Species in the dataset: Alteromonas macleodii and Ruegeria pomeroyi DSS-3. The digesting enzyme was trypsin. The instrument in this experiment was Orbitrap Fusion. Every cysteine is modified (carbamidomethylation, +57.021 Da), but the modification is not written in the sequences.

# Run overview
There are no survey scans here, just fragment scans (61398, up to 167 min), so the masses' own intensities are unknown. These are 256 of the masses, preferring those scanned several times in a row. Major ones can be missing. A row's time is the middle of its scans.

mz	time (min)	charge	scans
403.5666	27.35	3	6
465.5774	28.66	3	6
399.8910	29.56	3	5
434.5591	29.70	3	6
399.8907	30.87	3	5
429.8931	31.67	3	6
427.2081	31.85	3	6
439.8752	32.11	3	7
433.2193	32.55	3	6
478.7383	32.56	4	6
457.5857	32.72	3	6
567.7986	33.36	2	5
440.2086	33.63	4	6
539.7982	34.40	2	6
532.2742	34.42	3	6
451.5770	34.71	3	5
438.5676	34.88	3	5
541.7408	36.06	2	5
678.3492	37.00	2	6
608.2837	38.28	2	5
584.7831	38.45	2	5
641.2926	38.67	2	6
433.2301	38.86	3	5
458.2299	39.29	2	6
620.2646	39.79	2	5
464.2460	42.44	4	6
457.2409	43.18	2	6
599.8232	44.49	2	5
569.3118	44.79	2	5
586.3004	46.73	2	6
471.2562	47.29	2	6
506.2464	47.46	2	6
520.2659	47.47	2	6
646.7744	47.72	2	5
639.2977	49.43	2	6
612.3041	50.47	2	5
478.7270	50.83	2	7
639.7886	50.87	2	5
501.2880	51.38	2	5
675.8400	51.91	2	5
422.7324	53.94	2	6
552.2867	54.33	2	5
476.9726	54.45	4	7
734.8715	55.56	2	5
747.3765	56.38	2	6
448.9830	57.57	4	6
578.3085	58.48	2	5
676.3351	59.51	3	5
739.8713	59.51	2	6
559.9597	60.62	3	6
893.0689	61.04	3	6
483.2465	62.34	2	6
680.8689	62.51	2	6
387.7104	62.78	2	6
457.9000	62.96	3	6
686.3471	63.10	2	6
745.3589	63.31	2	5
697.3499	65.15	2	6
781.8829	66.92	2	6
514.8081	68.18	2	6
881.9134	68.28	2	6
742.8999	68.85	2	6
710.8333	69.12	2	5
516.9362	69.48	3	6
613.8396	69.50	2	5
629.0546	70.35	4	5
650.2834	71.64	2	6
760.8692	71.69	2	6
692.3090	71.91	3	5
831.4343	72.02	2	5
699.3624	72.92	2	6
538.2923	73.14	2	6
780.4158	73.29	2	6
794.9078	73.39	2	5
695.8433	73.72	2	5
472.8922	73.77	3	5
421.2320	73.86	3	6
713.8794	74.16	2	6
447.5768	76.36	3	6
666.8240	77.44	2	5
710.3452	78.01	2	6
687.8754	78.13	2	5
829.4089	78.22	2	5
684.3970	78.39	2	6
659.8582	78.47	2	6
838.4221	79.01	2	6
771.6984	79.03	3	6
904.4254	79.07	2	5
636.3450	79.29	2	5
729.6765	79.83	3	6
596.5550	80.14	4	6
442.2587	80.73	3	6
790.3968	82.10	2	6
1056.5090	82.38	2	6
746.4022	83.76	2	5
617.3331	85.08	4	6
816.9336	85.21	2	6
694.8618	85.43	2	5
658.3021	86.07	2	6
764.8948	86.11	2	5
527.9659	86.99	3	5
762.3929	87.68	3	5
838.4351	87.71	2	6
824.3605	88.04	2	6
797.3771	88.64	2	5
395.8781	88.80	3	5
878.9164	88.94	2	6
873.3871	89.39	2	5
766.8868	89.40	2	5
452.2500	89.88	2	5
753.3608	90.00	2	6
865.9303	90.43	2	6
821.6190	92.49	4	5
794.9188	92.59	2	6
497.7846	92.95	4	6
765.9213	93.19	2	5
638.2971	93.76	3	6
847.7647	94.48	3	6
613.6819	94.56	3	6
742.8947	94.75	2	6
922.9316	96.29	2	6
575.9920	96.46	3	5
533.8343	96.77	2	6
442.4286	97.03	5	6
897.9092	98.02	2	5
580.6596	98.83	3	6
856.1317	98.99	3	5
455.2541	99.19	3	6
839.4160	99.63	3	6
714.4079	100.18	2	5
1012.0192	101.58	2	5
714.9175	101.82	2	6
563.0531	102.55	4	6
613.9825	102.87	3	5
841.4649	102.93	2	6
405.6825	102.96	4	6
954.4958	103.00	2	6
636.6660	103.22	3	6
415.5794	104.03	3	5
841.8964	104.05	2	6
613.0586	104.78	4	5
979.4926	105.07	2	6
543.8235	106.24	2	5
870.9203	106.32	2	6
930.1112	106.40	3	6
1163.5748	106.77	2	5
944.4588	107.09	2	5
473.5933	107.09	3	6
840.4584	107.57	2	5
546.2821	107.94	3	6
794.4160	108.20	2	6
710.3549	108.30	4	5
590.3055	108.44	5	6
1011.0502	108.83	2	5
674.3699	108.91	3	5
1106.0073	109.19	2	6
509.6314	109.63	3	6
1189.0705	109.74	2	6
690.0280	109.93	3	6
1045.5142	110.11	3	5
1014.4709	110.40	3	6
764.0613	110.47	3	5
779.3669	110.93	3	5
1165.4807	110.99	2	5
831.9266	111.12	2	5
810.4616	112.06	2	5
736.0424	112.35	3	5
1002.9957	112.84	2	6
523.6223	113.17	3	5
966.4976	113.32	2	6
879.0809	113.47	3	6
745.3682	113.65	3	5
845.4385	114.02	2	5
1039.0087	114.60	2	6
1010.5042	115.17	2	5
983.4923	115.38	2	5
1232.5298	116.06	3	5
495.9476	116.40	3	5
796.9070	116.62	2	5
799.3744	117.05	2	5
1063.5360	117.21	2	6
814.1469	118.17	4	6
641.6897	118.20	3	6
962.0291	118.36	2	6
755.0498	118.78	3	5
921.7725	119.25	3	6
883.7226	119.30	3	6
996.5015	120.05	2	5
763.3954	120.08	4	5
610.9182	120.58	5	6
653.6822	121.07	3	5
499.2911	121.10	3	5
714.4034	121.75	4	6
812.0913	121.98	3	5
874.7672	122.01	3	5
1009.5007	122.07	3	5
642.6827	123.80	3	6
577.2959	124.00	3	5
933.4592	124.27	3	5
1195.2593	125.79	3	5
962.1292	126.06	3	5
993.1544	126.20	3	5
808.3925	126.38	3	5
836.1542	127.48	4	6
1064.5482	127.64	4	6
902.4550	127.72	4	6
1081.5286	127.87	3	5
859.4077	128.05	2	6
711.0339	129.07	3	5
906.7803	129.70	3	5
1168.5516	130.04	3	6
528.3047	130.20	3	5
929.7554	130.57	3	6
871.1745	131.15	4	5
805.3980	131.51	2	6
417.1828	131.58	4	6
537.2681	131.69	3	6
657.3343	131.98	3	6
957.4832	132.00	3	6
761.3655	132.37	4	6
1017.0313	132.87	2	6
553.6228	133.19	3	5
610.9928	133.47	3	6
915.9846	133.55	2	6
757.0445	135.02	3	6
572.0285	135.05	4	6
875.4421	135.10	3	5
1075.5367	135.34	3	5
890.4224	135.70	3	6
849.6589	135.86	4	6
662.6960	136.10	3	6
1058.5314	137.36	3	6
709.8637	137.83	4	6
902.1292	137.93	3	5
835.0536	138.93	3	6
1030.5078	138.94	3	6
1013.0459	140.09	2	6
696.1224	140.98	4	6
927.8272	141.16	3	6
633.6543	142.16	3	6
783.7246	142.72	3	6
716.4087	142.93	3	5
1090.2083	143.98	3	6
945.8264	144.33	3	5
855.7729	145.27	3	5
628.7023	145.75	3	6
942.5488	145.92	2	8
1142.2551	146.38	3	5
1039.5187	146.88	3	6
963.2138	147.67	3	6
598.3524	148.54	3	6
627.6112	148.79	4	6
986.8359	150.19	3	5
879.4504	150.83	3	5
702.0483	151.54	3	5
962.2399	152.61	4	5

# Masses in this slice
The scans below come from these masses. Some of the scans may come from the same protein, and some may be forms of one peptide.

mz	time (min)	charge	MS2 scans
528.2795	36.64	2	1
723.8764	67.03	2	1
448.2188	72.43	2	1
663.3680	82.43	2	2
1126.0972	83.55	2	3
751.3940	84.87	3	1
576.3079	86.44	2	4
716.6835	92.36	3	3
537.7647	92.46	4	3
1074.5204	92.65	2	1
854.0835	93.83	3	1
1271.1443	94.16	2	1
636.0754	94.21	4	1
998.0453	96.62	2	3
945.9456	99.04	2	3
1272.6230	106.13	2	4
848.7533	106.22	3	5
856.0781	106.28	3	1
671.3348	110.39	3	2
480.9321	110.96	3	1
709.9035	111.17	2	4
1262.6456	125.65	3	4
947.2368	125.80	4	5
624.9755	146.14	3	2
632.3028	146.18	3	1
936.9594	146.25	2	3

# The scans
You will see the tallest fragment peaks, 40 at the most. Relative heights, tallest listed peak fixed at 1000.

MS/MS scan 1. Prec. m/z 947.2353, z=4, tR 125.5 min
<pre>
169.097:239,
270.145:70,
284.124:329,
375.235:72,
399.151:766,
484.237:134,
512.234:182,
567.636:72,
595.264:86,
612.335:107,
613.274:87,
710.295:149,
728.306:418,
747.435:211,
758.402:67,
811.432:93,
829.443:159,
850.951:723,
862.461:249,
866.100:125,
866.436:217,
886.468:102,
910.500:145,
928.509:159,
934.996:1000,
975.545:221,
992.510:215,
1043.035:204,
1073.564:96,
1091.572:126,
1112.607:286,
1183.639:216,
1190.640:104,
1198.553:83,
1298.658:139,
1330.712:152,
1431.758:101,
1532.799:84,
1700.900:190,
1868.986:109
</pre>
Fragment ions: 169.097 -> internal-PA, 270.145 -> internal-PAT, 284.124 -> internal-PAD, 375.235 -> y3, 399.151 -> internal-PADD, 512.234 -> internal-PADDL, 567.636 -> y16+++, 612.335 -> b7-H2O, 747.435 -> y7, 758.402 -> b8, 811.432 -> b9-H2O, 829.443 -> b9, 850.951 -> y16++, 862.461 -> y8, 866.100 -> y25+++, 866.436 -> y25+++ isotope, 886.468 -> y17++, 910.500 -> b10-H2O, 928.509 -> b10, 934.996 -> y18++, 975.545 -> y9, 992.510 -> y19++, 1043.035 -> y20++, 1073.564 -> b11-H2O, 1091.572 -> b11, 1112.607 -> y10, 1183.639 -> y11, 1190.640 -> b12, 1298.658 -> y25++, 1330.712 -> y12, 1431.758 -> y13, 1532.799 -> y14, 1700.900 -> y16, 1868.986 -> y18
Best match: AGSITSIQAVYVPADDLTDPAPATTFAHLDATTVLSR - 0.99
From: ATP synthase subunit beta (atpD, Q5LNP1)

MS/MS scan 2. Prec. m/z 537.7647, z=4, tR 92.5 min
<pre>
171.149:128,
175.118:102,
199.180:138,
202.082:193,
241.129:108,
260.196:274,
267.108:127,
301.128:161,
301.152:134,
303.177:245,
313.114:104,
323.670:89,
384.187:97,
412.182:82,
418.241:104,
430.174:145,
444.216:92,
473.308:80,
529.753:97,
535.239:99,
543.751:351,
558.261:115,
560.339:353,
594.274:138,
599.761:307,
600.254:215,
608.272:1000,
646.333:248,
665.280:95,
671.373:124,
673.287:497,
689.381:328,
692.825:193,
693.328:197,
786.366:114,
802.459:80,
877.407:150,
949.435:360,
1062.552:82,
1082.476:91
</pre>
Fragment ions: 202.082 -> internal-SN, 241.129 -> b2-NH3, 260.196 -> y2, 267.108 -> internal-HE, 301.128 -> internal-YH, 301.152 -> internal-SNV, 430.174 -> internal-YHE, 444.216 -> b4, 473.308 -> y4, 535.239 -> b9-NH3++, 543.751 -> b9++, 558.261 -> b5, 560.339 -> y5, 599.761 -> b10-NH3++, 608.272 -> b10++, 665.280 -> b11-NH3++, 671.373 -> y6-H2O, 673.287 -> b6, 689.381 -> y6, 786.366 -> b7, 802.459 -> y7, 949.435 -> b8, 1062.552 -> y9
Best match: TREGNDLYHEMIESNVIK - 0.99
From: ATP synthase subunit beta (atpD, Q5LNP1)

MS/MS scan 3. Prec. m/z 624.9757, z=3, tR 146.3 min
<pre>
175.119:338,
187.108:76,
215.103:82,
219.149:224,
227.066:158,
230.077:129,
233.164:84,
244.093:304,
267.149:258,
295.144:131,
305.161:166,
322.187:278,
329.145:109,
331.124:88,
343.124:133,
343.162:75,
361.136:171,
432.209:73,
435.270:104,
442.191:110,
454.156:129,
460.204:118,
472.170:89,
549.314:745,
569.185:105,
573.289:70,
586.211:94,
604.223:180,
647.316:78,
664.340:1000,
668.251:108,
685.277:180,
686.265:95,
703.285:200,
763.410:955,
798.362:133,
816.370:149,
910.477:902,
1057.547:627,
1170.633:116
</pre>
Fragment ions: 175.119 -> y1, 187.108 -> internal-DV-CO, 215.103 -> internal-DV, 227.066 -> b2-NH3, 230.077 -> internal-DN, 244.093 -> b2, 267.149 -> internal-FF-CO, 295.144 -> internal-FF, 305.161 -> y2-NH3, 322.187 -> y2, 329.145 -> internal-VDN, 331.124 -> b3, 343.162 -> internal-DNI, 361.136 -> internal-SGTD, 435.270 -> y3, 472.170 -> b5-NH3, 549.314 -> y4, 586.211 -> b6-H2O, 604.223 -> b6, 647.316 -> y5-NH3, 664.340 -> y5, 685.277 -> b7-H2O, 686.265 -> b7-NH3, 703.285 -> b7, 763.410 -> y6, 798.362 -> b8-H2O, 816.370 -> b8, 910.477 -> y7, 1057.547 -> y8, 1170.633 -> y9
Best match: DQSGTDVLFFVDNIFR - 0.99
From: ATP synthase subunit beta (atpD, Q5LNP1)

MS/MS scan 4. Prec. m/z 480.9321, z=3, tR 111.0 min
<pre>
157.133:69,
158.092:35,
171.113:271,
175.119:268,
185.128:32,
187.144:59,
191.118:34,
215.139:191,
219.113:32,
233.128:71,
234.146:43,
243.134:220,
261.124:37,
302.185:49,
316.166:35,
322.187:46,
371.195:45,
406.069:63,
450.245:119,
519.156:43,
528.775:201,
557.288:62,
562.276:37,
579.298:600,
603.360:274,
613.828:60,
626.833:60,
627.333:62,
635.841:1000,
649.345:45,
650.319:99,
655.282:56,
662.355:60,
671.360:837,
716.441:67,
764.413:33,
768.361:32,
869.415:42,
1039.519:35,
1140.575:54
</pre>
Fragment ions: 157.133 -> internal-AL-CO, 158.092 -> y1-NH3, 171.113 -> b2, 175.119 -> y1, 185.128 -> internal-AL, 187.144 -> internal-LT-CO, 215.139 -> internal-LT, 322.187 -> y2, 450.245 -> y3, 528.775 -> y9++, 579.298 -> y10++, 626.833 -> y11-H2O++, 627.333 -> y11-NH3++, 635.841 -> y11++, 655.282 -> y5-NH3, 662.355 -> y12-H2O++, 671.360 -> y12++, 768.361 -> y6-NH3, 869.415 -> y7-NH3, 1039.519 -> y9-NH3
Best match: VALTGLTLAEQFR and a sodium ion in place of a proton (+21.982 Da), position not fixed by the fragments - 0.90
From: ATP synthase subunit beta (atpD, Q5LNP1)

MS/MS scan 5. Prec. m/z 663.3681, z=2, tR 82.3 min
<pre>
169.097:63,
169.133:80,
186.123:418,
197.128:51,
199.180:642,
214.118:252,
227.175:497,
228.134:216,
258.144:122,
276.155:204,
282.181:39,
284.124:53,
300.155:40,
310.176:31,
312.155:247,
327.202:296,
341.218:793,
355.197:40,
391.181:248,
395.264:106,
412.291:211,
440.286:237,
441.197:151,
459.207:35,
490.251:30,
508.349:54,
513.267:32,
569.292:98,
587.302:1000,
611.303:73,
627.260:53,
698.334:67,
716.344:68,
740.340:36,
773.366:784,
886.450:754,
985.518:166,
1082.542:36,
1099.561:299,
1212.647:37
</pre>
Fragment ions: 169.133 -> internal-PV-CO, 186.123 -> internal-NV-CO, 197.128 -> internal-PV, 199.180 -> a2, 214.118 -> internal-NV, 227.175 -> b2, 228.134 -> internal-LN, 258.144 -> y2-H2O, 276.155 -> y2, 284.124 -> internal-GEP, 300.155 -> internal-IGE, 312.155 -> internal-PVD, 327.202 -> internal-LNV, 341.218 -> b3, 391.181 -> y3, 412.291 -> a4, 440.286 -> b4, 441.197 -> internal-EPVD, 490.251 -> y4, 569.292 -> y5-H2O, 587.302 -> y5, 698.334 -> y6-H2O, 716.344 -> y6, 773.366 -> y7, 886.450 -> y8, 985.518 -> y9, 1082.542 -> y10-NH3, 1099.561 -> y10, 1212.647 -> y11
Best match: ILNVIGEPVDEK - 0.99
From: ATP synthase subunit beta (atpD, Q5LNP1)

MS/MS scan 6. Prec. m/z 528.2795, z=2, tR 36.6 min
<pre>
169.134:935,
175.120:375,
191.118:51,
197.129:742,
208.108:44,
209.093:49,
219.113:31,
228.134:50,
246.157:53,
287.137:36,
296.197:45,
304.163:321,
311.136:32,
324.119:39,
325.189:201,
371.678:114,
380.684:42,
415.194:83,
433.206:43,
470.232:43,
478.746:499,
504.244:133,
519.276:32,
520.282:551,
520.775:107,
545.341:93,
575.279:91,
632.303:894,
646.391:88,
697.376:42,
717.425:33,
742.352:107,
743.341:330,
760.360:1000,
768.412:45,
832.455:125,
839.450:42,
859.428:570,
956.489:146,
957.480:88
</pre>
Fragment ions: 169.134 -> a2, 175.120 -> y1, 197.129 -> b2, 228.134 -> internal-VQ, 287.137 -> y2-NH3, 296.197 -> b3, 304.163 -> y2, 325.189 -> internal-PVQ, 371.678 -> y7-H2O++, 380.684 -> y7++, 415.194 -> y3-H2O, 433.206 -> y3, 470.232 -> y9-NH3++, 478.746 -> y9++, 504.244 -> y4, 519.276 -> precursor-H2O++, 575.279 -> y5, 632.303 -> y6, 742.352 -> y7-H2O, 743.341 -> y7-NH3, 760.360 -> y7, 859.428 -> y8, 956.489 -> y9
Best match: VPVQGAAEER - 0.99
From: ATP-dependent helicase, DEAD/DEAH box family (SPO3098, Q5LNV5)

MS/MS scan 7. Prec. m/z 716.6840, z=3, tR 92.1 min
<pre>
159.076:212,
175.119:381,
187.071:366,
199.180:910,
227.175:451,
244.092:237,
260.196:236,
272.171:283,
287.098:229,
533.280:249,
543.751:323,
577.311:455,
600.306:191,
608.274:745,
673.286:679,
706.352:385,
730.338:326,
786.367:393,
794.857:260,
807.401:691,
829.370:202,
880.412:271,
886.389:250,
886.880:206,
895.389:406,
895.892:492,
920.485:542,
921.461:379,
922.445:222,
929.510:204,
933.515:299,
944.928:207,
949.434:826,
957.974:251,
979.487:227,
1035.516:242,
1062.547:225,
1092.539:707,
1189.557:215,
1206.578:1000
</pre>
The same neutral mass as scan 2, in a different charge state and at about the same time. Recurring here: that scan's b6, b7, b8, b9++, b10++, y2 and y9.
Fragment ions: 260.196 -> y2, 287.098 -> internal-GND, 543.751 -> b9++, 600.306 -> y10++, 608.274 -> b10++, 673.286 -> b6, 730.338 -> b12++, 786.367 -> b7, 794.857 -> b13++, 829.370 -> b14-H2O++, 886.389 -> b15-H2O++, 886.880 -> b15-NH3++, 895.389 -> b15++, 895.892 -> b15++ isotope, 933.515 -> y8, 944.928 -> b16++, 949.434 -> b8, 1062.547 -> y9
Best match: TREGNDLYHEMIESNVIK - 0.99
From: ATP synthase subunit beta (atpD, Q5LNP1)

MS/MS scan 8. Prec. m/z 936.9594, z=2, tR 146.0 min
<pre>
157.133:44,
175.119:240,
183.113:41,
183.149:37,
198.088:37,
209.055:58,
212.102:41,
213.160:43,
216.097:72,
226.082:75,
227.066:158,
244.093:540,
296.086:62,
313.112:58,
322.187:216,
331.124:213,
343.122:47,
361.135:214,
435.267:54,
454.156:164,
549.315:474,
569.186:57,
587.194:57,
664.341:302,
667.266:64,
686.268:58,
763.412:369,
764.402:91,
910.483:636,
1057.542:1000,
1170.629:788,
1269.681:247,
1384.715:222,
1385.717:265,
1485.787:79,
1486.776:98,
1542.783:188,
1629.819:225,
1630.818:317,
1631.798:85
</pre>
Same neutral mass as scan 3, in a different charge state and at about the same time. Shared peaks include scan 3's y2, y3, y4, y5, y6, y7, y8 and y9.
Fragment ions: 175.119 -> y1, 213.160 -> internal-VL, 216.097 -> a2, 226.082 -> b2-H2O, 227.066 -> b2-NH3, 244.093 -> b2, 313.112 -> b3-H2O, 322.187 -> y2, 331.124 -> b3, 361.135 -> internal-SGTD, 435.267 -> y3, 549.315 -> y4, 587.194 -> b6-NH3, 664.341 -> y5, 686.268 -> b7-NH3, 763.412 -> y6, 910.483 -> y7, 1057.542 -> y8, 1170.629 -> y9, 1269.681 -> y10, 1384.715 -> y11, 1385.717 -> y11 isotope, 1485.787 -> y12, 1542.783 -> y13, 1629.819 -> y14, 1630.818 -> y14 isotope
Best match: DQSGTDVLFFVDNIFR - 0.99
From: ATP synthase subunit beta (atpD, Q5LNP1)

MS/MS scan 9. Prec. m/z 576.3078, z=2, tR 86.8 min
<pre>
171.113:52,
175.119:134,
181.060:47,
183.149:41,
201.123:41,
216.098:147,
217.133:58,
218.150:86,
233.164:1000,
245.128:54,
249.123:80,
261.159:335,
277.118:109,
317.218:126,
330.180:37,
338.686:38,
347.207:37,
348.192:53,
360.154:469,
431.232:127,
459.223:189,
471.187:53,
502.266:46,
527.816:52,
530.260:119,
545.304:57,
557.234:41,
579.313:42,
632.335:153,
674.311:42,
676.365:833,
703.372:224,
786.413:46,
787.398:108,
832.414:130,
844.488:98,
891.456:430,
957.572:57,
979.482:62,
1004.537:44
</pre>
Fragment ions: 171.113 -> internal-VA, 201.123 -> y2-NH3, 216.098 -> internal-SQ, 217.133 -> internal-PF-CO, 218.150 -> y2, 233.164 -> a2, 245.128 -> internal-PF, 261.159 -> b2, 317.218 -> y3, 330.180 -> b3-H2O, 338.686 -> y6++, 348.192 -> b3, 360.154 -> internal-PFD, 459.223 -> b4-NH3, 530.260 -> internal-PFDVA, 579.313 -> y5, 676.365 -> y6, 786.413 -> y7-H2O, 787.398 -> y7-NH3, 891.456 -> y8, 1004.537 -> y9
Best match: FLSQPFDVAK - 0.99
From: ATP synthase subunit beta (atpD, Q5LNP1)

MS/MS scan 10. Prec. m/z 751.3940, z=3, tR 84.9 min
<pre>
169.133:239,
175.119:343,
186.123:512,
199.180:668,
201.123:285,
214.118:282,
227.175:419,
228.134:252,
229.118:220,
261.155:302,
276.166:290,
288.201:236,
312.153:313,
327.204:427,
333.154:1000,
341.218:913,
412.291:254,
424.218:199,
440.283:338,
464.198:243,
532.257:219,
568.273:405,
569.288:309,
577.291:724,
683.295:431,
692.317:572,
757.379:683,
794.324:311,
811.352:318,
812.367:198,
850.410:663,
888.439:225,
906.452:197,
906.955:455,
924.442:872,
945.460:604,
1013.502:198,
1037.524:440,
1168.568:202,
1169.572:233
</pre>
Relative to scan 5, this peptide measures about 926.44 Da heavier. Recurring here: that scan's b2, b3 and b4.
Fragment ions: 175.119 -> y1, 186.123 -> internal-KG, 199.180 -> a2, 214.118 -> internal-NV, 227.175 -> b2, 228.134 -> internal-LN, 276.166 -> y2, 312.153 -> internal-PVD, 327.204 -> internal-LNV, 341.218 -> b3, 412.291 -> a4, 440.283 -> b4, 569.288 -> internal-PVDEK, 577.291 -> y5, 692.317 -> y6, 757.379 -> y14++, 850.410 -> y16++, 888.439 -> y8, 906.955 -> y17++, 945.460 -> y9, 1013.502 -> y19++
Best match: ILNVIGEPVDEKGPVN(deam)ATETR - 0.99
From: ATP synthase subunit beta (atpD, Q5LNP1)

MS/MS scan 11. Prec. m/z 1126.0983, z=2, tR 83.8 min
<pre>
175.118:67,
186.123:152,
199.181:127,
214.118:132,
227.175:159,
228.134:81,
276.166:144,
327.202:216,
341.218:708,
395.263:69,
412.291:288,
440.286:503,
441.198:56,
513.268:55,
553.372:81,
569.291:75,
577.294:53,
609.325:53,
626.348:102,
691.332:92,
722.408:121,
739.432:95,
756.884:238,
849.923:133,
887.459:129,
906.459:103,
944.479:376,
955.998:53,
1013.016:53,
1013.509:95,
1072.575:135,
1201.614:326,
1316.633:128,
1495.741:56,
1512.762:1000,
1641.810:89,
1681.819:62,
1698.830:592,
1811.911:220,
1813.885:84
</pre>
Against scan 10, this peptide measures about 0.98 Da lighter. The peaks in common include scan 10's b2, b3, b4, y1, y2 and y5. Shifted by that mass, divided by the ion's charge: scan 10's y6 to 691.332, y8 to 887.459, y9 to 944.479, y14++ to 756.884, y16++ to 849.923.
Fragment ions: 175.118 -> y1, 186.123 -> internal-KG, 199.181 -> a2, 214.118 -> internal-NV, 227.175 -> b2, 228.134 -> internal-LN, 276.166 -> y2, 327.202 -> internal-LNV, 341.218 -> b3, 412.291 -> a4, 440.286 -> b4, 441.198 -> internal-EPVD, 553.372 -> b5, 569.291 -> internal-PVDEK, 577.294 -> y5, 691.332 -> y6, 722.408 -> b7-NH3, 739.432 -> b7, 756.884 -> y14++, 849.923 -> y16++, 887.459 -> y8, 906.459 -> y17++, 944.479 -> y9, 955.998 -> y18++, 1013.016 -> y19++, 1013.509 -> y19++ isotope, 1072.575 -> y10, 1201.614 -> y11, 1316.633 -> y12, 1495.741 -> y14-NH3, 1512.762 -> y14, 1641.810 -> y15, 1698.830 -> y16, 1811.911 -> y17
Best match: ILNVIGEPVDEKGPVNATETR - 0.99
From: ATP synthase subunit beta (atpD, Q5LNP1)

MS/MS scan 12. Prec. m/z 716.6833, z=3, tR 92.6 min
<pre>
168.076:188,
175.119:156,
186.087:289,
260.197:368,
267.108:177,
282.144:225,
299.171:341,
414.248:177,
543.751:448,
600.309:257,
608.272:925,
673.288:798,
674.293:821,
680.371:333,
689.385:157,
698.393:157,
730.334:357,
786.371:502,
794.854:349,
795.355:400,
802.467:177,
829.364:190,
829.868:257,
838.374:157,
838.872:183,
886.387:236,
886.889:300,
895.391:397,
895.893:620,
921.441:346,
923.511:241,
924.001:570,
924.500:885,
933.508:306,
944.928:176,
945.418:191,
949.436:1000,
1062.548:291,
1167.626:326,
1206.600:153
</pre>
Same neutral mass as scan 2, in a different charge state and at about the same time. Recurring here: scan 2's b7, b8, b9++, b10++, y2, y6, y7 and y9.
Fragment ions: 260.197 -> y2, 267.108 -> internal-HE, 543.751 -> b9++, 600.309 -> y10++, 608.272 -> b10++, 673.288 -> b6, 689.385 -> y6, 730.334 -> b12++, 786.371 -> b7, 794.854 -> b13++, 795.355 -> b13++ isotope, 802.467 -> y7, 829.364 -> b14-H2O++, 829.868 -> b14-H2O++ isotope, 838.374 -> b14++, 838.872 -> b14++ isotope, 886.387 -> b15-H2O++, 886.889 -> b15-H2O++ isotope, 895.391 -> b15++, 895.893 -> b15++ isotope, 921.441 -> a8, 933.508 -> y8, 944.928 -> b16++, 949.436 -> b8, 1062.548 -> y9
Best match: TREGNDLYHEMIESNVIK - 0.99
From: ATP synthase subunit beta (atpD, Q5LNP1)

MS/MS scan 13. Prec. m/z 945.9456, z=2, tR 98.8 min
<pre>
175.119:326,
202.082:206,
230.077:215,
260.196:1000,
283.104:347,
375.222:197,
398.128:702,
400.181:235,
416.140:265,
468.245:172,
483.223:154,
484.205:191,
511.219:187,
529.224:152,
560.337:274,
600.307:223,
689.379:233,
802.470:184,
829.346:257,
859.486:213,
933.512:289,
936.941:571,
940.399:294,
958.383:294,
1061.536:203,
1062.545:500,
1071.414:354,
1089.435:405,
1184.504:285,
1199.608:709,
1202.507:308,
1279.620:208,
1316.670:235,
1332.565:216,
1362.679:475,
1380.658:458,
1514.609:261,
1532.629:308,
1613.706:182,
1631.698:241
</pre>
Compared with scan 12, this peptide measures about 257.15 Da lighter. Recurring here: scan 12's y2, y6, y7, y8, y9 and y10++. Shifted by that mass: scan 12's b6 to 416.140 (b4 here), b7 to 529.224 (b5 here).
Fragment ions: 202.082 -> internal-SN, 230.077 -> internal-ND, 260.196 -> y2, 283.104 -> b3-H2O, 398.128 -> b4-H2O, 400.181 -> internal-GNDL, 416.140 -> b4, 511.219 -> b5-H2O, 529.224 -> b5, 560.337 -> y5, 600.307 -> y10++, 689.379 -> y6, 802.470 -> y7, 829.346 -> b7, 933.512 -> y8, 936.941 -> precursor-H2O++, 958.383 -> b8, 1062.545 -> y9, 1071.414 -> b9-H2O, 1089.435 -> b9, 1184.504 -> b10-H2O, 1199.608 -> y10, 1202.507 -> b10, 1362.679 -> y11, 1514.609 -> b13-H2O, 1532.629 -> b13, 1613.706 -> b14-H2O, 1631.698 -> b14
Best match: EGNDLYHEMIESNVIK - 0.99
From: ATP synthase subunit beta (atpD, Q5LNP1)

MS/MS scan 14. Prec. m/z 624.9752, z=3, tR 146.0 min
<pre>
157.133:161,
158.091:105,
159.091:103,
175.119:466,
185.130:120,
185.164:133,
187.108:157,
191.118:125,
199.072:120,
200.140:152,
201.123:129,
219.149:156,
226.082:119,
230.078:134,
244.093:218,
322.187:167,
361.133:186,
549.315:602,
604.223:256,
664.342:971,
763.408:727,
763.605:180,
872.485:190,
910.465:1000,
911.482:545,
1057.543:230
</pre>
Same neutral mass as scan 8, at another charge and at about the same time. Recurring here: scan 8's b2, y1, y2, y4, y5, y6 and y8.
Fragment ions: 158.091 -> y1-NH3, 175.119 -> y1, 226.082 -> b2-H2O, 230.078 -> internal-DN, 244.093 -> b2, 322.187 -> y2, 361.133 -> internal-SGTD, 549.315 -> y4, 604.223 -> b6, 664.342 -> y5, 763.408 -> y6, 1057.543 -> y8
Best match: DQSGTDVLFFVDNIFR - 0.99
From: ATP synthase subunit beta (atpD, Q5LNP1)

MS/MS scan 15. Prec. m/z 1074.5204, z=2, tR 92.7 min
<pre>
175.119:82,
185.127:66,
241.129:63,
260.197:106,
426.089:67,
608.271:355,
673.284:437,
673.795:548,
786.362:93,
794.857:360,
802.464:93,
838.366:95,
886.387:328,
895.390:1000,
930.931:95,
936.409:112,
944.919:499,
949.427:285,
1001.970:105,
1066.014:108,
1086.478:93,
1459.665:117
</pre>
Same neutral mass as scan 12, in a different charge state and at about the same time. Shared peaks include scan 12's b8, b10++, b13++, b14++, b15++, b16++, y2 and y7.
Fragment ions: 241.129 -> b2-NH3, 260.197 -> y2, 608.271 -> b10++, 673.284 -> b6, 673.795 -> b11++, 786.362 -> b7, 794.857 -> b13++, 802.464 -> y7, 838.366 -> b14++, 886.387 -> b15-H2O++, 895.390 -> b15++, 936.409 -> b16-NH3++, 944.919 -> b16++, 949.427 -> b8, 1066.014 -> precursor-NH3++, 1086.478 -> b9, 1459.665 -> b12
Best match: TREGNDLYHEMIESNVIK - 0.99
From: ATP synthase subunit beta (atpD, Q5LNP1)

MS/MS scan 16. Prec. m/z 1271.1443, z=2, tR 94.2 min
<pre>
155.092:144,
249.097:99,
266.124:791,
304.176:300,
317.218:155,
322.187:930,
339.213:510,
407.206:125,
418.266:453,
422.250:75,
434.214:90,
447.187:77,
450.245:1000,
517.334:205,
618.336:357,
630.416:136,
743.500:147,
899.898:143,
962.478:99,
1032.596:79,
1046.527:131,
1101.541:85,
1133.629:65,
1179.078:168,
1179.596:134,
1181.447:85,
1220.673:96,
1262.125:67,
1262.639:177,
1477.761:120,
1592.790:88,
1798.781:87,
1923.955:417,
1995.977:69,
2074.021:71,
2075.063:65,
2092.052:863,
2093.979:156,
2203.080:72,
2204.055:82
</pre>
Fragment ions: 266.124 -> internal-HQ, 304.176 -> b3-H2O, 317.218 -> y3, 322.187 -> b3, 418.266 -> y4, 422.250 -> a4, 434.214 -> internal-HQPA, 447.187 -> internal-PSFD, 450.245 -> b4, 517.334 -> y5, 618.336 -> b6, 630.416 -> y6, 743.500 -> y7, 899.898 -> b17++, 962.478 -> y18++, 1032.596 -> y10, 1046.527 -> y20++, 1101.541 -> y21-H2O++, 1133.629 -> y11, 1179.078 -> y22++, 1220.673 -> y12, 1262.125 -> precursor-H2O++, 1262.639 -> precursor-NH3++, 1477.761 -> y14, 1592.790 -> y15, 1798.781 -> b17, 1923.955 -> y18, 2074.021 -> y20-H2O, 2092.052 -> y20, 2203.080 -> y21-NH3
Best match: AIHQPAPSFDEQSTSSDILVTGIK - 0.99
From: ATP synthase subunit beta (atpD, Q5LNP1)

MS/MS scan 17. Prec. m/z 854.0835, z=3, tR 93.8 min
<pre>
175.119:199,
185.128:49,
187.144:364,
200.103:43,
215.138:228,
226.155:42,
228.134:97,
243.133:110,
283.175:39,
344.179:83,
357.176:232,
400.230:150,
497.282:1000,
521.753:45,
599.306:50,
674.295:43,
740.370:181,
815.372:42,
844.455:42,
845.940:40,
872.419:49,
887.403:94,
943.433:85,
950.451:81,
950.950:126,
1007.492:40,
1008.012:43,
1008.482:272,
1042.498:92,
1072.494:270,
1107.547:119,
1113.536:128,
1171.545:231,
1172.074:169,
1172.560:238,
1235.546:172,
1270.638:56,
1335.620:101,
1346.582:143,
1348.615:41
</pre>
Fragment ions: 175.119 -> y1, 185.128 -> internal-AL, 215.138 -> a2, 228.134 -> internal-NL, 243.133 -> b2, 357.176 -> b3, 400.230 -> y4, 497.282 -> y5, 599.306 -> b5, 740.370 -> y7, 815.372 -> b7, 887.403 -> y8, 943.433 -> b8, 1008.482 -> y10-CH4SO, 1042.498 -> b9, 1072.494 -> y10, 1113.536 -> b10, 1171.545 -> y11-CH4SO, 1235.546 -> y11
Best match: LENLEESQVALVYGQM(ox)NEPPGAR - 0.99
From: ATP synthase subunit beta (atpD, Q5LNP1)

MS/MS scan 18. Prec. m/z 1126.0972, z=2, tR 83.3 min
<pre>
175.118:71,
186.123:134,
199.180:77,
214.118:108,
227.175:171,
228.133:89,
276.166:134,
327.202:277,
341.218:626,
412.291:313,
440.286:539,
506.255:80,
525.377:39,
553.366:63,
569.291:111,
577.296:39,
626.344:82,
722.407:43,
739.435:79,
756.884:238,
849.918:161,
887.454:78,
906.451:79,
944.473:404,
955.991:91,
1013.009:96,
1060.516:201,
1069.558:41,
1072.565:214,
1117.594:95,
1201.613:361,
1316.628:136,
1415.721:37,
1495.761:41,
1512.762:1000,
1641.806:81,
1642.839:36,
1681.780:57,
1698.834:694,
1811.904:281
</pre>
The same precursor as scan 11. The peaks in common include that scan's y14++, y15, y16, y16++, y17, y17++, y18++ and y19++.
Fragment ions: 175.118 -> y1, 186.123 -> internal-KG, 199.180 -> a2, 214.118 -> internal-NV, 227.175 -> b2, 228.133 -> internal-LN, 276.166 -> y2, 327.202 -> internal-LNV, 341.218 -> b3, 412.291 -> a4, 440.286 -> b4, 506.255 -> y4, 525.377 -> a5, 553.366 -> b5, 569.291 -> internal-PVDEK, 577.296 -> y5, 722.407 -> b7-NH3, 739.435 -> b7, 756.884 -> y14++, 849.918 -> y16++, 887.454 -> y8, 906.451 -> y17++, 944.473 -> y9, 955.991 -> y18++, 1013.009 -> y19++, 1069.558 -> y20++, 1072.565 -> y10, 1117.594 -> precursor-NH3++, 1201.613 -> y11, 1316.628 -> y12, 1415.721 -> y13, 1512.762 -> y14, 1641.806 -> y15, 1681.780 -> y16-NH3, 1698.834 -> y16, 1811.904 -> y17
Best match: ILNVIGEPVDEKGPVNATETR - 0.99
From: ATP synthase subunit beta (atpD, Q5LNP1)

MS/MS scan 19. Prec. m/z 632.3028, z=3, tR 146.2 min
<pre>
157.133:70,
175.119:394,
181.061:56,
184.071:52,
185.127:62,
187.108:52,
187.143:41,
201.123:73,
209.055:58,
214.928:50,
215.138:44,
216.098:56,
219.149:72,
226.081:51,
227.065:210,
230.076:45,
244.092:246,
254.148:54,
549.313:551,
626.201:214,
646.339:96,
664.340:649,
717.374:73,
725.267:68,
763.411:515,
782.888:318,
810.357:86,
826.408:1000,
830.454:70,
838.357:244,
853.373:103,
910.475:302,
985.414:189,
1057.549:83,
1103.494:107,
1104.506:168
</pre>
Compared with scan 3, the neutral mass is about 21.98 Da heavier. Recurring here: scan 3's b2, y1, y4, y5, y6, y7 and y8. Moved by the same mass: scan 3's b6 to 626.201, b7 to 725.267, b8 to 838.357.
Fragment ions: 175.119 -> y1, 216.098 -> a2, 226.081 -> b2-H2O, 227.065 -> b2-NH3, 230.076 -> internal-DN, 244.092 -> b2, 549.313 -> y4, 626.201 -> b6, 664.340 -> y5, 725.267 -> b7, 763.411 -> y6, 782.888 -> y13++, 810.357 -> a8, 826.408 -> y14++, 838.357 -> b8, 910.475 -> y7, 985.414 -> b9, 1057.549 -> y8
Best match: DQSGTDVLFFVDNIFR and a sodium ion in place of a proton (+21.982 Da), position not fixed by the fragments - 0.90
From: ATP synthase subunit beta (atpD, Q5LNP1)

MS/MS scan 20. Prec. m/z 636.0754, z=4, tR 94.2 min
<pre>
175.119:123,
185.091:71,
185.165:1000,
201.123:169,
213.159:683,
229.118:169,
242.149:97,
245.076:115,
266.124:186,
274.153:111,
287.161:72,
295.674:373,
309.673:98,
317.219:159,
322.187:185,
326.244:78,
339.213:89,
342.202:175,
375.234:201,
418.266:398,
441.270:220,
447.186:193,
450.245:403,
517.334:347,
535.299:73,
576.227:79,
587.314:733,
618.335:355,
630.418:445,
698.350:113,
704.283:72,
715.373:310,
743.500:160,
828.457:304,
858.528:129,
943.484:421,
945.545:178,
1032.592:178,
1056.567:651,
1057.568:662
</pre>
Same neutral mass as scan 16, in a different charge state and at about the same time. The peaks in common include scan 16's b4, b6, y3, y4, y5, y6, y7 and y10.
Fragment ions: 201.123 -> y4-NH3++, 274.153 -> b5++, 309.673 -> b6++, 317.219 -> y3, 322.187 -> b3, 342.202 -> internal-DIL, 418.266 -> y4, 447.186 -> internal-PSFD, 450.245 -> b4, 517.334 -> y5, 576.227 -> internal-PSFDE, 618.335 -> b6, 630.418 -> y6, 704.283 -> internal-PSFDEQ, 743.500 -> y7, 858.528 -> y8, 1032.592 -> y10
Best match: AIHQPAPSFDEQSTSSDILVTGIK - 0.99
From: ATP synthase subunit beta (atpD, Q5LNP1)
Likely also present: VILDIQPDLSR (2+, m/z 634.86): 175.119 -> y1, 213.159 -> b2, 326.244 -> b3, 375.234 -> y3, 441.270 -> b4, 587.314 -> y5, 715.373 -> y6, 828.457 -> y7, 943.484 -> y8, 1056.567 -> y9

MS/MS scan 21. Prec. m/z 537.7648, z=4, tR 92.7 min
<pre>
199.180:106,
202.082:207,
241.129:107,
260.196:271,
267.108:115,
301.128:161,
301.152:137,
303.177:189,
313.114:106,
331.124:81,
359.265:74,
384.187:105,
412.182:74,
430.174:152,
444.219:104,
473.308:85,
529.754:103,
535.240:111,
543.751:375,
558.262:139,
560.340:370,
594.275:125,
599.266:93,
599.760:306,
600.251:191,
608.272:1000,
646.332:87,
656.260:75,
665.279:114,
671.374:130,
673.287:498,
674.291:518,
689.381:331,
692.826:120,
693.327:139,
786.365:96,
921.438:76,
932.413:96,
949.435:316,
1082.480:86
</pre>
The same neutral mass as scan 7, at another charge. Recurring here: that scan's b6, b7, b8, b9++, b10++ and y2.
Fragment ions: 202.082 -> internal-SN, 241.129 -> b2-NH3, 260.196 -> y2, 267.108 -> internal-HE, 301.128 -> internal-YH, 301.152 -> internal-SNV, 313.114 -> internal-ESN-H2O, 331.124 -> internal-ESN, 359.265 -> y3, 430.174 -> internal-YHE, 444.219 -> b4, 473.308 -> y4, 535.240 -> b9-NH3++, 543.751 -> b9++, 558.262 -> b5, 560.340 -> y5, 599.266 -> b10-H2O++, 599.760 -> b10-NH3++, 608.272 -> b10++, 656.260 -> b6-NH3, 665.279 -> b11-NH3++, 671.374 -> y6-H2O, 673.287 -> b6, 689.381 -> y6, 786.365 -> b7, 921.438 -> a8, 932.413 -> b8-NH3, 949.435 -> b8
Best match: TREGNDLYHEMIESNVIK - 0.99
From: ATP synthase subunit beta (atpD, Q5LNP1)

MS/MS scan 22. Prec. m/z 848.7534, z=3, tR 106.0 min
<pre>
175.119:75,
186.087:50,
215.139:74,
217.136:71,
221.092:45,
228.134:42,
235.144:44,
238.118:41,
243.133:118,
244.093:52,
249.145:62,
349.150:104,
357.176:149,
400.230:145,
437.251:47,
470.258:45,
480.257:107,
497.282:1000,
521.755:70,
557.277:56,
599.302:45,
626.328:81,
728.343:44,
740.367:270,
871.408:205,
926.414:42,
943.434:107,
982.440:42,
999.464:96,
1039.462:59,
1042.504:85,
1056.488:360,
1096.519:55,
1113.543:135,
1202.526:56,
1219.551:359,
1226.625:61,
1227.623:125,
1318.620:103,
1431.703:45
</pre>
Compared with scan 17, the neutral mass is about 15.99 Da lighter. The peaks in common include scan 17's b5, b8, b9, b10, y1, y4, y5 and y7. Shifted by that mass: scan 17's y8 to 871.408, y10 to 1056.488, y11 to 1219.551.
Fragment ions: 175.119 -> y1, 186.087 -> internal-GQ, 215.139 -> a2, 221.092 -> internal-YG, 228.134 -> internal-NL, 243.133 -> b2, 244.093 -> internal-EN, 249.145 -> y5++, 349.150 -> internal-YGQ, 357.176 -> b3, 400.230 -> y4, 470.258 -> b4, 480.257 -> y5-NH3, 497.282 -> y5, 599.302 -> b5, 626.328 -> y6, 728.343 -> b6, 740.367 -> y7, 871.408 -> y8, 926.414 -> b8-NH3, 943.434 -> b8, 982.440 -> y9-NH3, 999.464 -> y9, 1039.462 -> y10-NH3, 1042.504 -> b9, 1056.488 -> y10, 1096.519 -> b10-NH3, 1113.543 -> b10, 1202.526 -> y11-NH3, 1219.551 -> y11, 1226.625 -> b11, 1318.620 -> y12, 1431.703 -> y13
Best match: LENLEESQVALVYGQMNEPPGAR - 0.99
From: ATP synthase subunit beta (atpD, Q5LNP1)

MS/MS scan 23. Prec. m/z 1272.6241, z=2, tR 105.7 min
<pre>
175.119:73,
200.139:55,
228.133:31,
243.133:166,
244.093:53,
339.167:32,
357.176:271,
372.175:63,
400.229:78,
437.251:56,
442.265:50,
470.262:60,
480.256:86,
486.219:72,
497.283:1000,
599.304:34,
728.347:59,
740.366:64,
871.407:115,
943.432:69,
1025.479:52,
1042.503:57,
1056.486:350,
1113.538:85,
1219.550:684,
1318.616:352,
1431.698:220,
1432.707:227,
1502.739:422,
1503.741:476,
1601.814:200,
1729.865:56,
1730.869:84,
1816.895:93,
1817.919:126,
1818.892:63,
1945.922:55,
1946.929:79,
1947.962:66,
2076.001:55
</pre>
Same neutral mass as scan 22, in a different charge state and at about the same time. The peaks in common include that scan's y4, y5, y7, y8, y10, y11, y12 and y13.
Fragment ions: 175.119 -> y1, 200.139 -> internal-NL-CO, 228.133 -> internal-NL, 243.133 -> b2, 244.093 -> internal-EN, 339.167 -> b3-H2O, 357.176 -> b3, 372.175 -> internal-LEE, 400.229 -> y4, 442.265 -> a4, 470.262 -> b4, 480.256 -> y5-NH3, 486.219 -> internal-ENLE, 497.283 -> y5, 599.304 -> b5, 728.347 -> b6, 740.366 -> y7, 871.407 -> y8, 943.432 -> b8, 1025.479 -> b9-NH3, 1042.503 -> b9, 1056.486 -> y10, 1113.538 -> b10, 1219.550 -> y11, 1318.616 -> y12, 1431.698 -> y13, 1432.707 -> y13 isotope, 1502.739 -> y14, 1503.741 -> y14 isotope, 1601.814 -> y15, 1729.865 -> y16, 1730.869 -> y16 isotope, 1816.895 -> y17
Best match: LENLEESQVALVYGQMNEPPGAR - 0.99
From: ATP synthase subunit beta (atpD, Q5LNP1)

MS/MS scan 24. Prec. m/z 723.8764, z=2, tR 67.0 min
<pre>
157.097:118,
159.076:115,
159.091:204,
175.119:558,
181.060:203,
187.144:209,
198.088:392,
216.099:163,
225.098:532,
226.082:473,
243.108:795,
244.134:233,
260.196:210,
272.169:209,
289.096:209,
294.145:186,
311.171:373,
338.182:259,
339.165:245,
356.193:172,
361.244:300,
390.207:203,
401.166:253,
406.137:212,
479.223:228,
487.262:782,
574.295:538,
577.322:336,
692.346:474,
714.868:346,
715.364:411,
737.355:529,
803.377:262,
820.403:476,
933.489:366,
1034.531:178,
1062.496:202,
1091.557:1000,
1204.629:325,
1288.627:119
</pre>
Fragment ions: 159.076 -> internal-GT, 225.098 -> b2-H2O, 226.082 -> b2-NH3, 243.108 -> b2, 260.196 -> y2, 338.182 -> b3-H2O, 339.165 -> b3-NH3, 356.193 -> b3, 361.244 -> y3, 577.322 -> y5, 692.346 -> y6, 714.868 -> precursor-H2O++, 715.364 -> precursor-NH3++, 803.377 -> y7-NH3, 820.403 -> y7, 933.489 -> y8, 1034.531 -> y9, 1091.557 -> y10, 1204.629 -> y11
Best match: QNIGTIQDTDTLK - 0.99
From: ATP-dependent helicase, DEAD/DEAH box family (SPO3098, Q5LNV5)

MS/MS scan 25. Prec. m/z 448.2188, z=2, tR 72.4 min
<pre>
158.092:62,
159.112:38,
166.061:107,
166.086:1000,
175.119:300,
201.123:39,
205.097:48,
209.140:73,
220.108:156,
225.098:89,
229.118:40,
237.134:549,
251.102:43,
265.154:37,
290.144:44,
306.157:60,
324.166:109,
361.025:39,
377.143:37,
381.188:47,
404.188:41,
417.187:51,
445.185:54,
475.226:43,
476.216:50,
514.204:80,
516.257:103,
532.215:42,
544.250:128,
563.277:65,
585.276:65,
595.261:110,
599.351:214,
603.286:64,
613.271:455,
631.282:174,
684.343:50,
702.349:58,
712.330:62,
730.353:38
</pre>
Fragment ions: 166.086 -> y1, 209.140 -> a2, 225.098 -> internal-HS, 237.134 -> b2, 251.102 -> internal-YS, 265.154 -> y2, 306.157 -> b3-H2O, 324.166 -> b3, 381.188 -> b4, 445.185 -> internal-HSGY, 516.257 -> a5, 544.250 -> b5, 603.286 -> a6, 613.271 -> b6-H2O, 631.282 -> b6, 730.353 -> b7
Best match: VHSGYSVF - 0.99
From: ATP synthase subunit beta (atpD, Q5LNP1)

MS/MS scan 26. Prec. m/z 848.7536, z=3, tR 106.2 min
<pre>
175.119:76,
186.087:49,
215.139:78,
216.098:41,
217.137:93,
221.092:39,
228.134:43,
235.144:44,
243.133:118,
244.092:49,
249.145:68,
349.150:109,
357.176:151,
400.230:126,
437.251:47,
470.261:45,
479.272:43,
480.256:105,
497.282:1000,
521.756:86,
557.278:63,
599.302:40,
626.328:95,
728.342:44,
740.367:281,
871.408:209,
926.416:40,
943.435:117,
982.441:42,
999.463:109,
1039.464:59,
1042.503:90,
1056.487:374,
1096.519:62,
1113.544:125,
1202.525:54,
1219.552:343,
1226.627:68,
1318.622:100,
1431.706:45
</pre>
The same precursor as scan 22 and at about the same time. Recurring here: that scan's y6, y7, y8, y9, y10, y11, y12 and y13.
Fragment ions: 175.119 -> y1, 186.087 -> internal-GQ, 215.139 -> a2, 216.098 -> internal-SQ, 221.092 -> internal-YG, 228.134 -> internal-NL, 243.133 -> b2, 244.092 -> internal-EN, 249.145 -> y5++, 349.150 -> internal-YGQ, 357.176 -> b3, 400.230 -> y4, 470.261 -> b4, 480.256 -> y5-NH3, 497.282 -> y5, 599.302 -> b5, 626.328 -> y6, 728.342 -> b6, 740.367 -> y7, 871.408 -> y8, 926.416 -> b8-NH3, 943.435 -> b8, 982.441 -> y9-NH3, 999.463 -> y9, 1039.464 -> y10-NH3, 1042.503 -> b9, 1056.487 -> y10, 1096.519 -> b10-NH3, 1113.544 -> b10, 1202.525 -> y11-NH3, 1219.552 -> y11, 1226.627 -> b11, 1318.622 -> y12, 1431.706 -> y13
Best match: LENLEESQVALVYGQMNEPPGAR - 0.99
From: ATP synthase subunit beta (atpD, Q5LNP1)

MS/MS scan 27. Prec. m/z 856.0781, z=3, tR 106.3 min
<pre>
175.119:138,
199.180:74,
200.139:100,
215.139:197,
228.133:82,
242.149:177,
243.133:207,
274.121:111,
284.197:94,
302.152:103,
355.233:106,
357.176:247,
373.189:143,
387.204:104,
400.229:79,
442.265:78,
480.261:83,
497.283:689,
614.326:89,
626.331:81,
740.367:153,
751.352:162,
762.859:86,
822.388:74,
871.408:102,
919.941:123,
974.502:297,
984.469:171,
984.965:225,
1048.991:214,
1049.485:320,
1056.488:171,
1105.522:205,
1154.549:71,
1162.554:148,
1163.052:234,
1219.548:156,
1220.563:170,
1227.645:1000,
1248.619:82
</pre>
Fragment ions: nothing assigned
Best match: unknown

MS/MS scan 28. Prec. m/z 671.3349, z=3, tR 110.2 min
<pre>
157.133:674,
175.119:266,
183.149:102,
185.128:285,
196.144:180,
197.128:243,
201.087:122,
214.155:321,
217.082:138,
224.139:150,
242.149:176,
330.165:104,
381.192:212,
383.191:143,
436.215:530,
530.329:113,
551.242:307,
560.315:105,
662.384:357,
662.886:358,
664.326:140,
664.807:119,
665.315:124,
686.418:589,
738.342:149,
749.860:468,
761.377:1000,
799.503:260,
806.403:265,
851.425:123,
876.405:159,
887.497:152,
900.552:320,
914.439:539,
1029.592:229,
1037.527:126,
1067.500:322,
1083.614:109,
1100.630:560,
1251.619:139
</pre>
Fragment ions: nothing assigned
Best match: no peptide assigned

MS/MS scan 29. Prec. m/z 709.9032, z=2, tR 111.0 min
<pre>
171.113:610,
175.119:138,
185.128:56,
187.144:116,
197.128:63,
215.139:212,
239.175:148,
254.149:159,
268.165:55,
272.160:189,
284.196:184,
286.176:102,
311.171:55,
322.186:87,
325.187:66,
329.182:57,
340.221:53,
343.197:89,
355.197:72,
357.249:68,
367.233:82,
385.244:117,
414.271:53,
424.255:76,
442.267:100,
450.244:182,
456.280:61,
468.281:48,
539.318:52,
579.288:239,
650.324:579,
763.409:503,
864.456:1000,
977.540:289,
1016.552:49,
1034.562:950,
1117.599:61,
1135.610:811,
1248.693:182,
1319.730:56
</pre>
Against scan 4, the neutral mass is about 21.98 Da lighter. Recurring here: scan 4's b2, y1, y2 and y3.
Fragment ions: 171.113 -> b2, 175.119 -> y1, 185.128 -> internal-AL, 187.144 -> internal-LT-CO, 197.128 -> internal-LT-H2O, 215.139 -> internal-LT, 254.149 -> internal-LTG-H2O, 268.165 -> internal-ALT-H2O, 272.160 -> internal-LTG, 284.196 -> b3, 286.176 -> internal-ALT, 322.186 -> y2, 343.197 -> internal-ALTG, 357.249 -> a4, 367.233 -> b4-H2O, 385.244 -> b4, 414.271 -> a5, 424.255 -> b5-H2O, 442.267 -> b5, 450.244 -> y3, 579.288 -> y4, 650.324 -> y5, 763.409 -> y6, 864.456 -> y7, 977.540 -> y8, 1016.552 -> y9-H2O, 1034.562 -> y9, 1117.599 -> y10-H2O, 1135.610 -> y10, 1248.693 -> y11, 1319.730 -> y12
Best match: VALTGLTLAEQFR - 0.99
From: ATP synthase subunit beta (atpD, Q5LNP1)

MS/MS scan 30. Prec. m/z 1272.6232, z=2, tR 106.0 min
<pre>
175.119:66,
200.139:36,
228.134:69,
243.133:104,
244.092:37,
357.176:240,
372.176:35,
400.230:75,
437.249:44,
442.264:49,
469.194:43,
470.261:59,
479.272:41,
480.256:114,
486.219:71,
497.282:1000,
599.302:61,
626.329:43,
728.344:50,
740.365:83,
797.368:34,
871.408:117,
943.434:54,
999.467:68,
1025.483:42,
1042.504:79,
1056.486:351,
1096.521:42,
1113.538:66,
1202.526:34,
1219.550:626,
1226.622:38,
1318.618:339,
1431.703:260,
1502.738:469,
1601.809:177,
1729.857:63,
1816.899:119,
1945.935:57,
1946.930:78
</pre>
The same precursor as scan 23 and at about the same time. The peaks in common include that scan's y10, y11, y12, y13, y14, y15, y16 and y17.
Fragment ions: 175.119 -> y1, 200.139 -> internal-NL-CO, 228.134 -> internal-NL, 243.133 -> b2, 244.092 -> internal-EN, 357.176 -> b3, 372.176 -> internal-LEE, 400.230 -> y4, 442.264 -> a4, 470.261 -> b4, 480.256 -> y5-NH3, 486.219 -> internal-ENLE, 497.282 -> y5, 599.302 -> b5, 626.329 -> y6, 728.344 -> b6, 740.365 -> y7, 797.368 -> b7-H2O, 871.408 -> y8, 943.434 -> b8, 999.467 -> y9, 1025.483 -> b9-NH3, 1042.504 -> b9, 1056.486 -> y10, 1096.521 -> b10-NH3, 1113.538 -> b10, 1202.526 -> y11-NH3, 1219.550 -> y11, 1226.622 -> b11, 1318.618 -> y12, 1431.703 -> y13, 1502.738 -> y14, 1601.809 -> y15, 1729.857 -> y16, 1816.899 -> y17, 1945.935 -> y18, 1946.930 -> y18 isotope
Best match: LENLEESQVALVYGQMNEPPGAR - 0.99
From: ATP synthase subunit beta (atpD, Q5LNP1)

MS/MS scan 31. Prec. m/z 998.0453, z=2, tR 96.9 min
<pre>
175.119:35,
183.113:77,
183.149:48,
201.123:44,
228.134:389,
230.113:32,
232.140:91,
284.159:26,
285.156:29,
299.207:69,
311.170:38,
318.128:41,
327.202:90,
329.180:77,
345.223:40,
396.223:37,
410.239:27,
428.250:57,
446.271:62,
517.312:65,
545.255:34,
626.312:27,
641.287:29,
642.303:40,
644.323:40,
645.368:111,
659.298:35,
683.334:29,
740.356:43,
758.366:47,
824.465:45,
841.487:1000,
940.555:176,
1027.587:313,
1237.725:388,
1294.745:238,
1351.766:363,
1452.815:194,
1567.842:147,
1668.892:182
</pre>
Fragment ions: 175.119 -> y1, 183.113 -> internal-VT-H2O, 201.123 -> internal-VT, 228.134 -> b3, 232.140 -> y2, 284.159 -> internal-SVP, 299.207 -> a4, 318.128 -> internal-TDT, 327.202 -> b4, 345.223 -> y3, 396.223 -> internal-PVGAA, 410.239 -> b5-H2O, 428.250 -> b5, 446.271 -> y4, 517.312 -> y5, 626.312 -> b7-H2O, 644.323 -> b7, 645.368 -> y7, 683.334 -> b8-H2O, 740.356 -> b9-H2O, 758.366 -> b9, 824.465 -> y9-NH3, 841.487 -> y9, 940.555 -> y10, 1027.587 -> y11, 1237.725 -> y13, 1294.745 -> y14, 1351.766 -> y15, 1452.815 -> y16, 1567.842 -> y17, 1668.892 -> y18
Best match: GAVVTDTGGPISVPVGAATLGR - 0.99
From: ATP synthase subunit beta (atpD, Q5LNP1)

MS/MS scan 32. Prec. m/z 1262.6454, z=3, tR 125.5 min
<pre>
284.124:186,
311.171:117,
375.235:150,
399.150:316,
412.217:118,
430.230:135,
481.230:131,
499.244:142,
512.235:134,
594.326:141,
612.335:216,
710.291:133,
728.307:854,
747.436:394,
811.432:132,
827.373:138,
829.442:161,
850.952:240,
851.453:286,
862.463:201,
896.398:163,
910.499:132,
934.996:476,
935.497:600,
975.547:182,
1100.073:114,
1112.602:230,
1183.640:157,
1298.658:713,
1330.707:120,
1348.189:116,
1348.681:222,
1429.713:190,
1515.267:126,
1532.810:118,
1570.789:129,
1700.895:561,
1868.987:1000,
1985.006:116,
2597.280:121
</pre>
Same neutral mass as scan 1, at another charge and at about the same time. Shared peaks include scan 1's y11, y12, y14, y16, y16++, y18, y18++ and y25++.
Fragment ions: 284.124 -> internal-PAD, 311.171 -> b4-H2O, 375.235 -> y3, 399.150 -> internal-PADD, 412.217 -> b5-H2O, 430.230 -> b5, 512.235 -> internal-PADDL, 612.335 -> b7-H2O, 747.436 -> y7, 811.432 -> b9-H2O, 829.442 -> b9, 850.952 -> y16++, 851.453 -> y16++ isotope, 862.463 -> y8, 910.499 -> b10-H2O, 934.996 -> y18++, 935.497 -> y18++ isotope, 975.547 -> y9, 1112.602 -> y10, 1183.640 -> y11, 1298.658 -> y25++, 1330.707 -> y12, 1348.189 -> y26++, 1348.681 -> y26++ isotope, 1429.713 -> y27++, 1532.810 -> y14, 1700.895 -> y16, 1868.987 -> y18
Best match: AGSITSIQAVYVPADDLTDPAPATTFAHLDATTVLSR - 0.90
From: ATP synthase subunit beta (atpD, Q5LNP1)

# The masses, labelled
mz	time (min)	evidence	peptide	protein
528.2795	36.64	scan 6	VPVQGAAEER	ATP-dependent helicase, DEAD/DEAH box family (Q5LNV5)
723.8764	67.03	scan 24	QNIGTIQDTDTLK	ATP-dependent helicase, DEAD/DEAH box family (Q5LNV5)
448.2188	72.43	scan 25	VHSGYSVF	atpD
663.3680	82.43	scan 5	ILNVIGEPVDEK	atpD
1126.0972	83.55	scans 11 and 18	ILNVIGEPVDEKGPVNATETR	atpD
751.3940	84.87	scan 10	ILNVIGEPVDEKGPVN(deam)ATETR	atpD
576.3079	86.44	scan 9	FLSQPFDVAK	atpD
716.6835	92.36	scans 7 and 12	TREGNDLYHEMIESNVIK	atpD
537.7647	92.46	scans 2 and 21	TREGNDLYHEMIESNVIK	atpD
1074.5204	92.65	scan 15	TREGNDLYHEMIESNVIK	atpD
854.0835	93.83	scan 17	LENLEESQVALVYGQM(ox)NEPPGAR	atpD
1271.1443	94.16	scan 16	AIHQPAPSFDEQSTSSDILVTGIK	atpD
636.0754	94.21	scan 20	AIHQPAPSFDEQSTSSDILVTGIK	atpD
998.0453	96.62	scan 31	GAVVTDTGGPISVPVGAATLGR	atpD
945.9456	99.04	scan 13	EGNDLYHEMIESNVIK	atpD
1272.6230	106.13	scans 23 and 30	LENLEESQVALVYGQMNEPPGAR	atpD
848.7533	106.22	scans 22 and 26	LENLEESQVALVYGQMNEPPGAR	atpD
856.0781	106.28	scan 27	unknown	-
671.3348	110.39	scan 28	unknown	-
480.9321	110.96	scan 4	VALTGLTLAEQFR plus a sodium ion in place of a proton (+21.982 Da), site not determined	atpD
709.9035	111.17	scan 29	VALTGLTLAEQFR	atpD
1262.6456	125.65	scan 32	AGSITSIQAVYVPADDLTDPAPATTFAHLDATTVLSR	atpD
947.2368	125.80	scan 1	AGSITSIQAVYVPADDLTDPAPATTFAHLDATTVLSR	atpD
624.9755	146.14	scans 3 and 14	DQSGTDVLFFVDNIFR	atpD
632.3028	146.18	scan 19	DQSGTDVLFFVDNIFR + a sodium ion in place of a proton (+21.982 Da) (site open)	atpD
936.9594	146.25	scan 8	DQSGTDVLFFVDNIFR	atpD

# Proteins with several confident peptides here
- Scans 1, 2, 3, 4, 5, 7, 8, 9, 10, 11, 12, 13, 14, 15, 16, 17, 18, 19, 20, 21, 22, 23, 25, 26, 29, 30, 31 and 32: 12 peptides of ATP synthase subunit beta (atpD, Q5LNP1). These scans cover residues 67-133, 171-178, 185-225, 228-256, 297-333 and 409-418 of its 474 residues.
- Scans 6 and 24: 2 peptides of ATP-dependent helicase, DEAD/DEAH box family (SPO3098, Q5LNV5). These scans cover residues 468-480 and 776-785 of its 802 residues.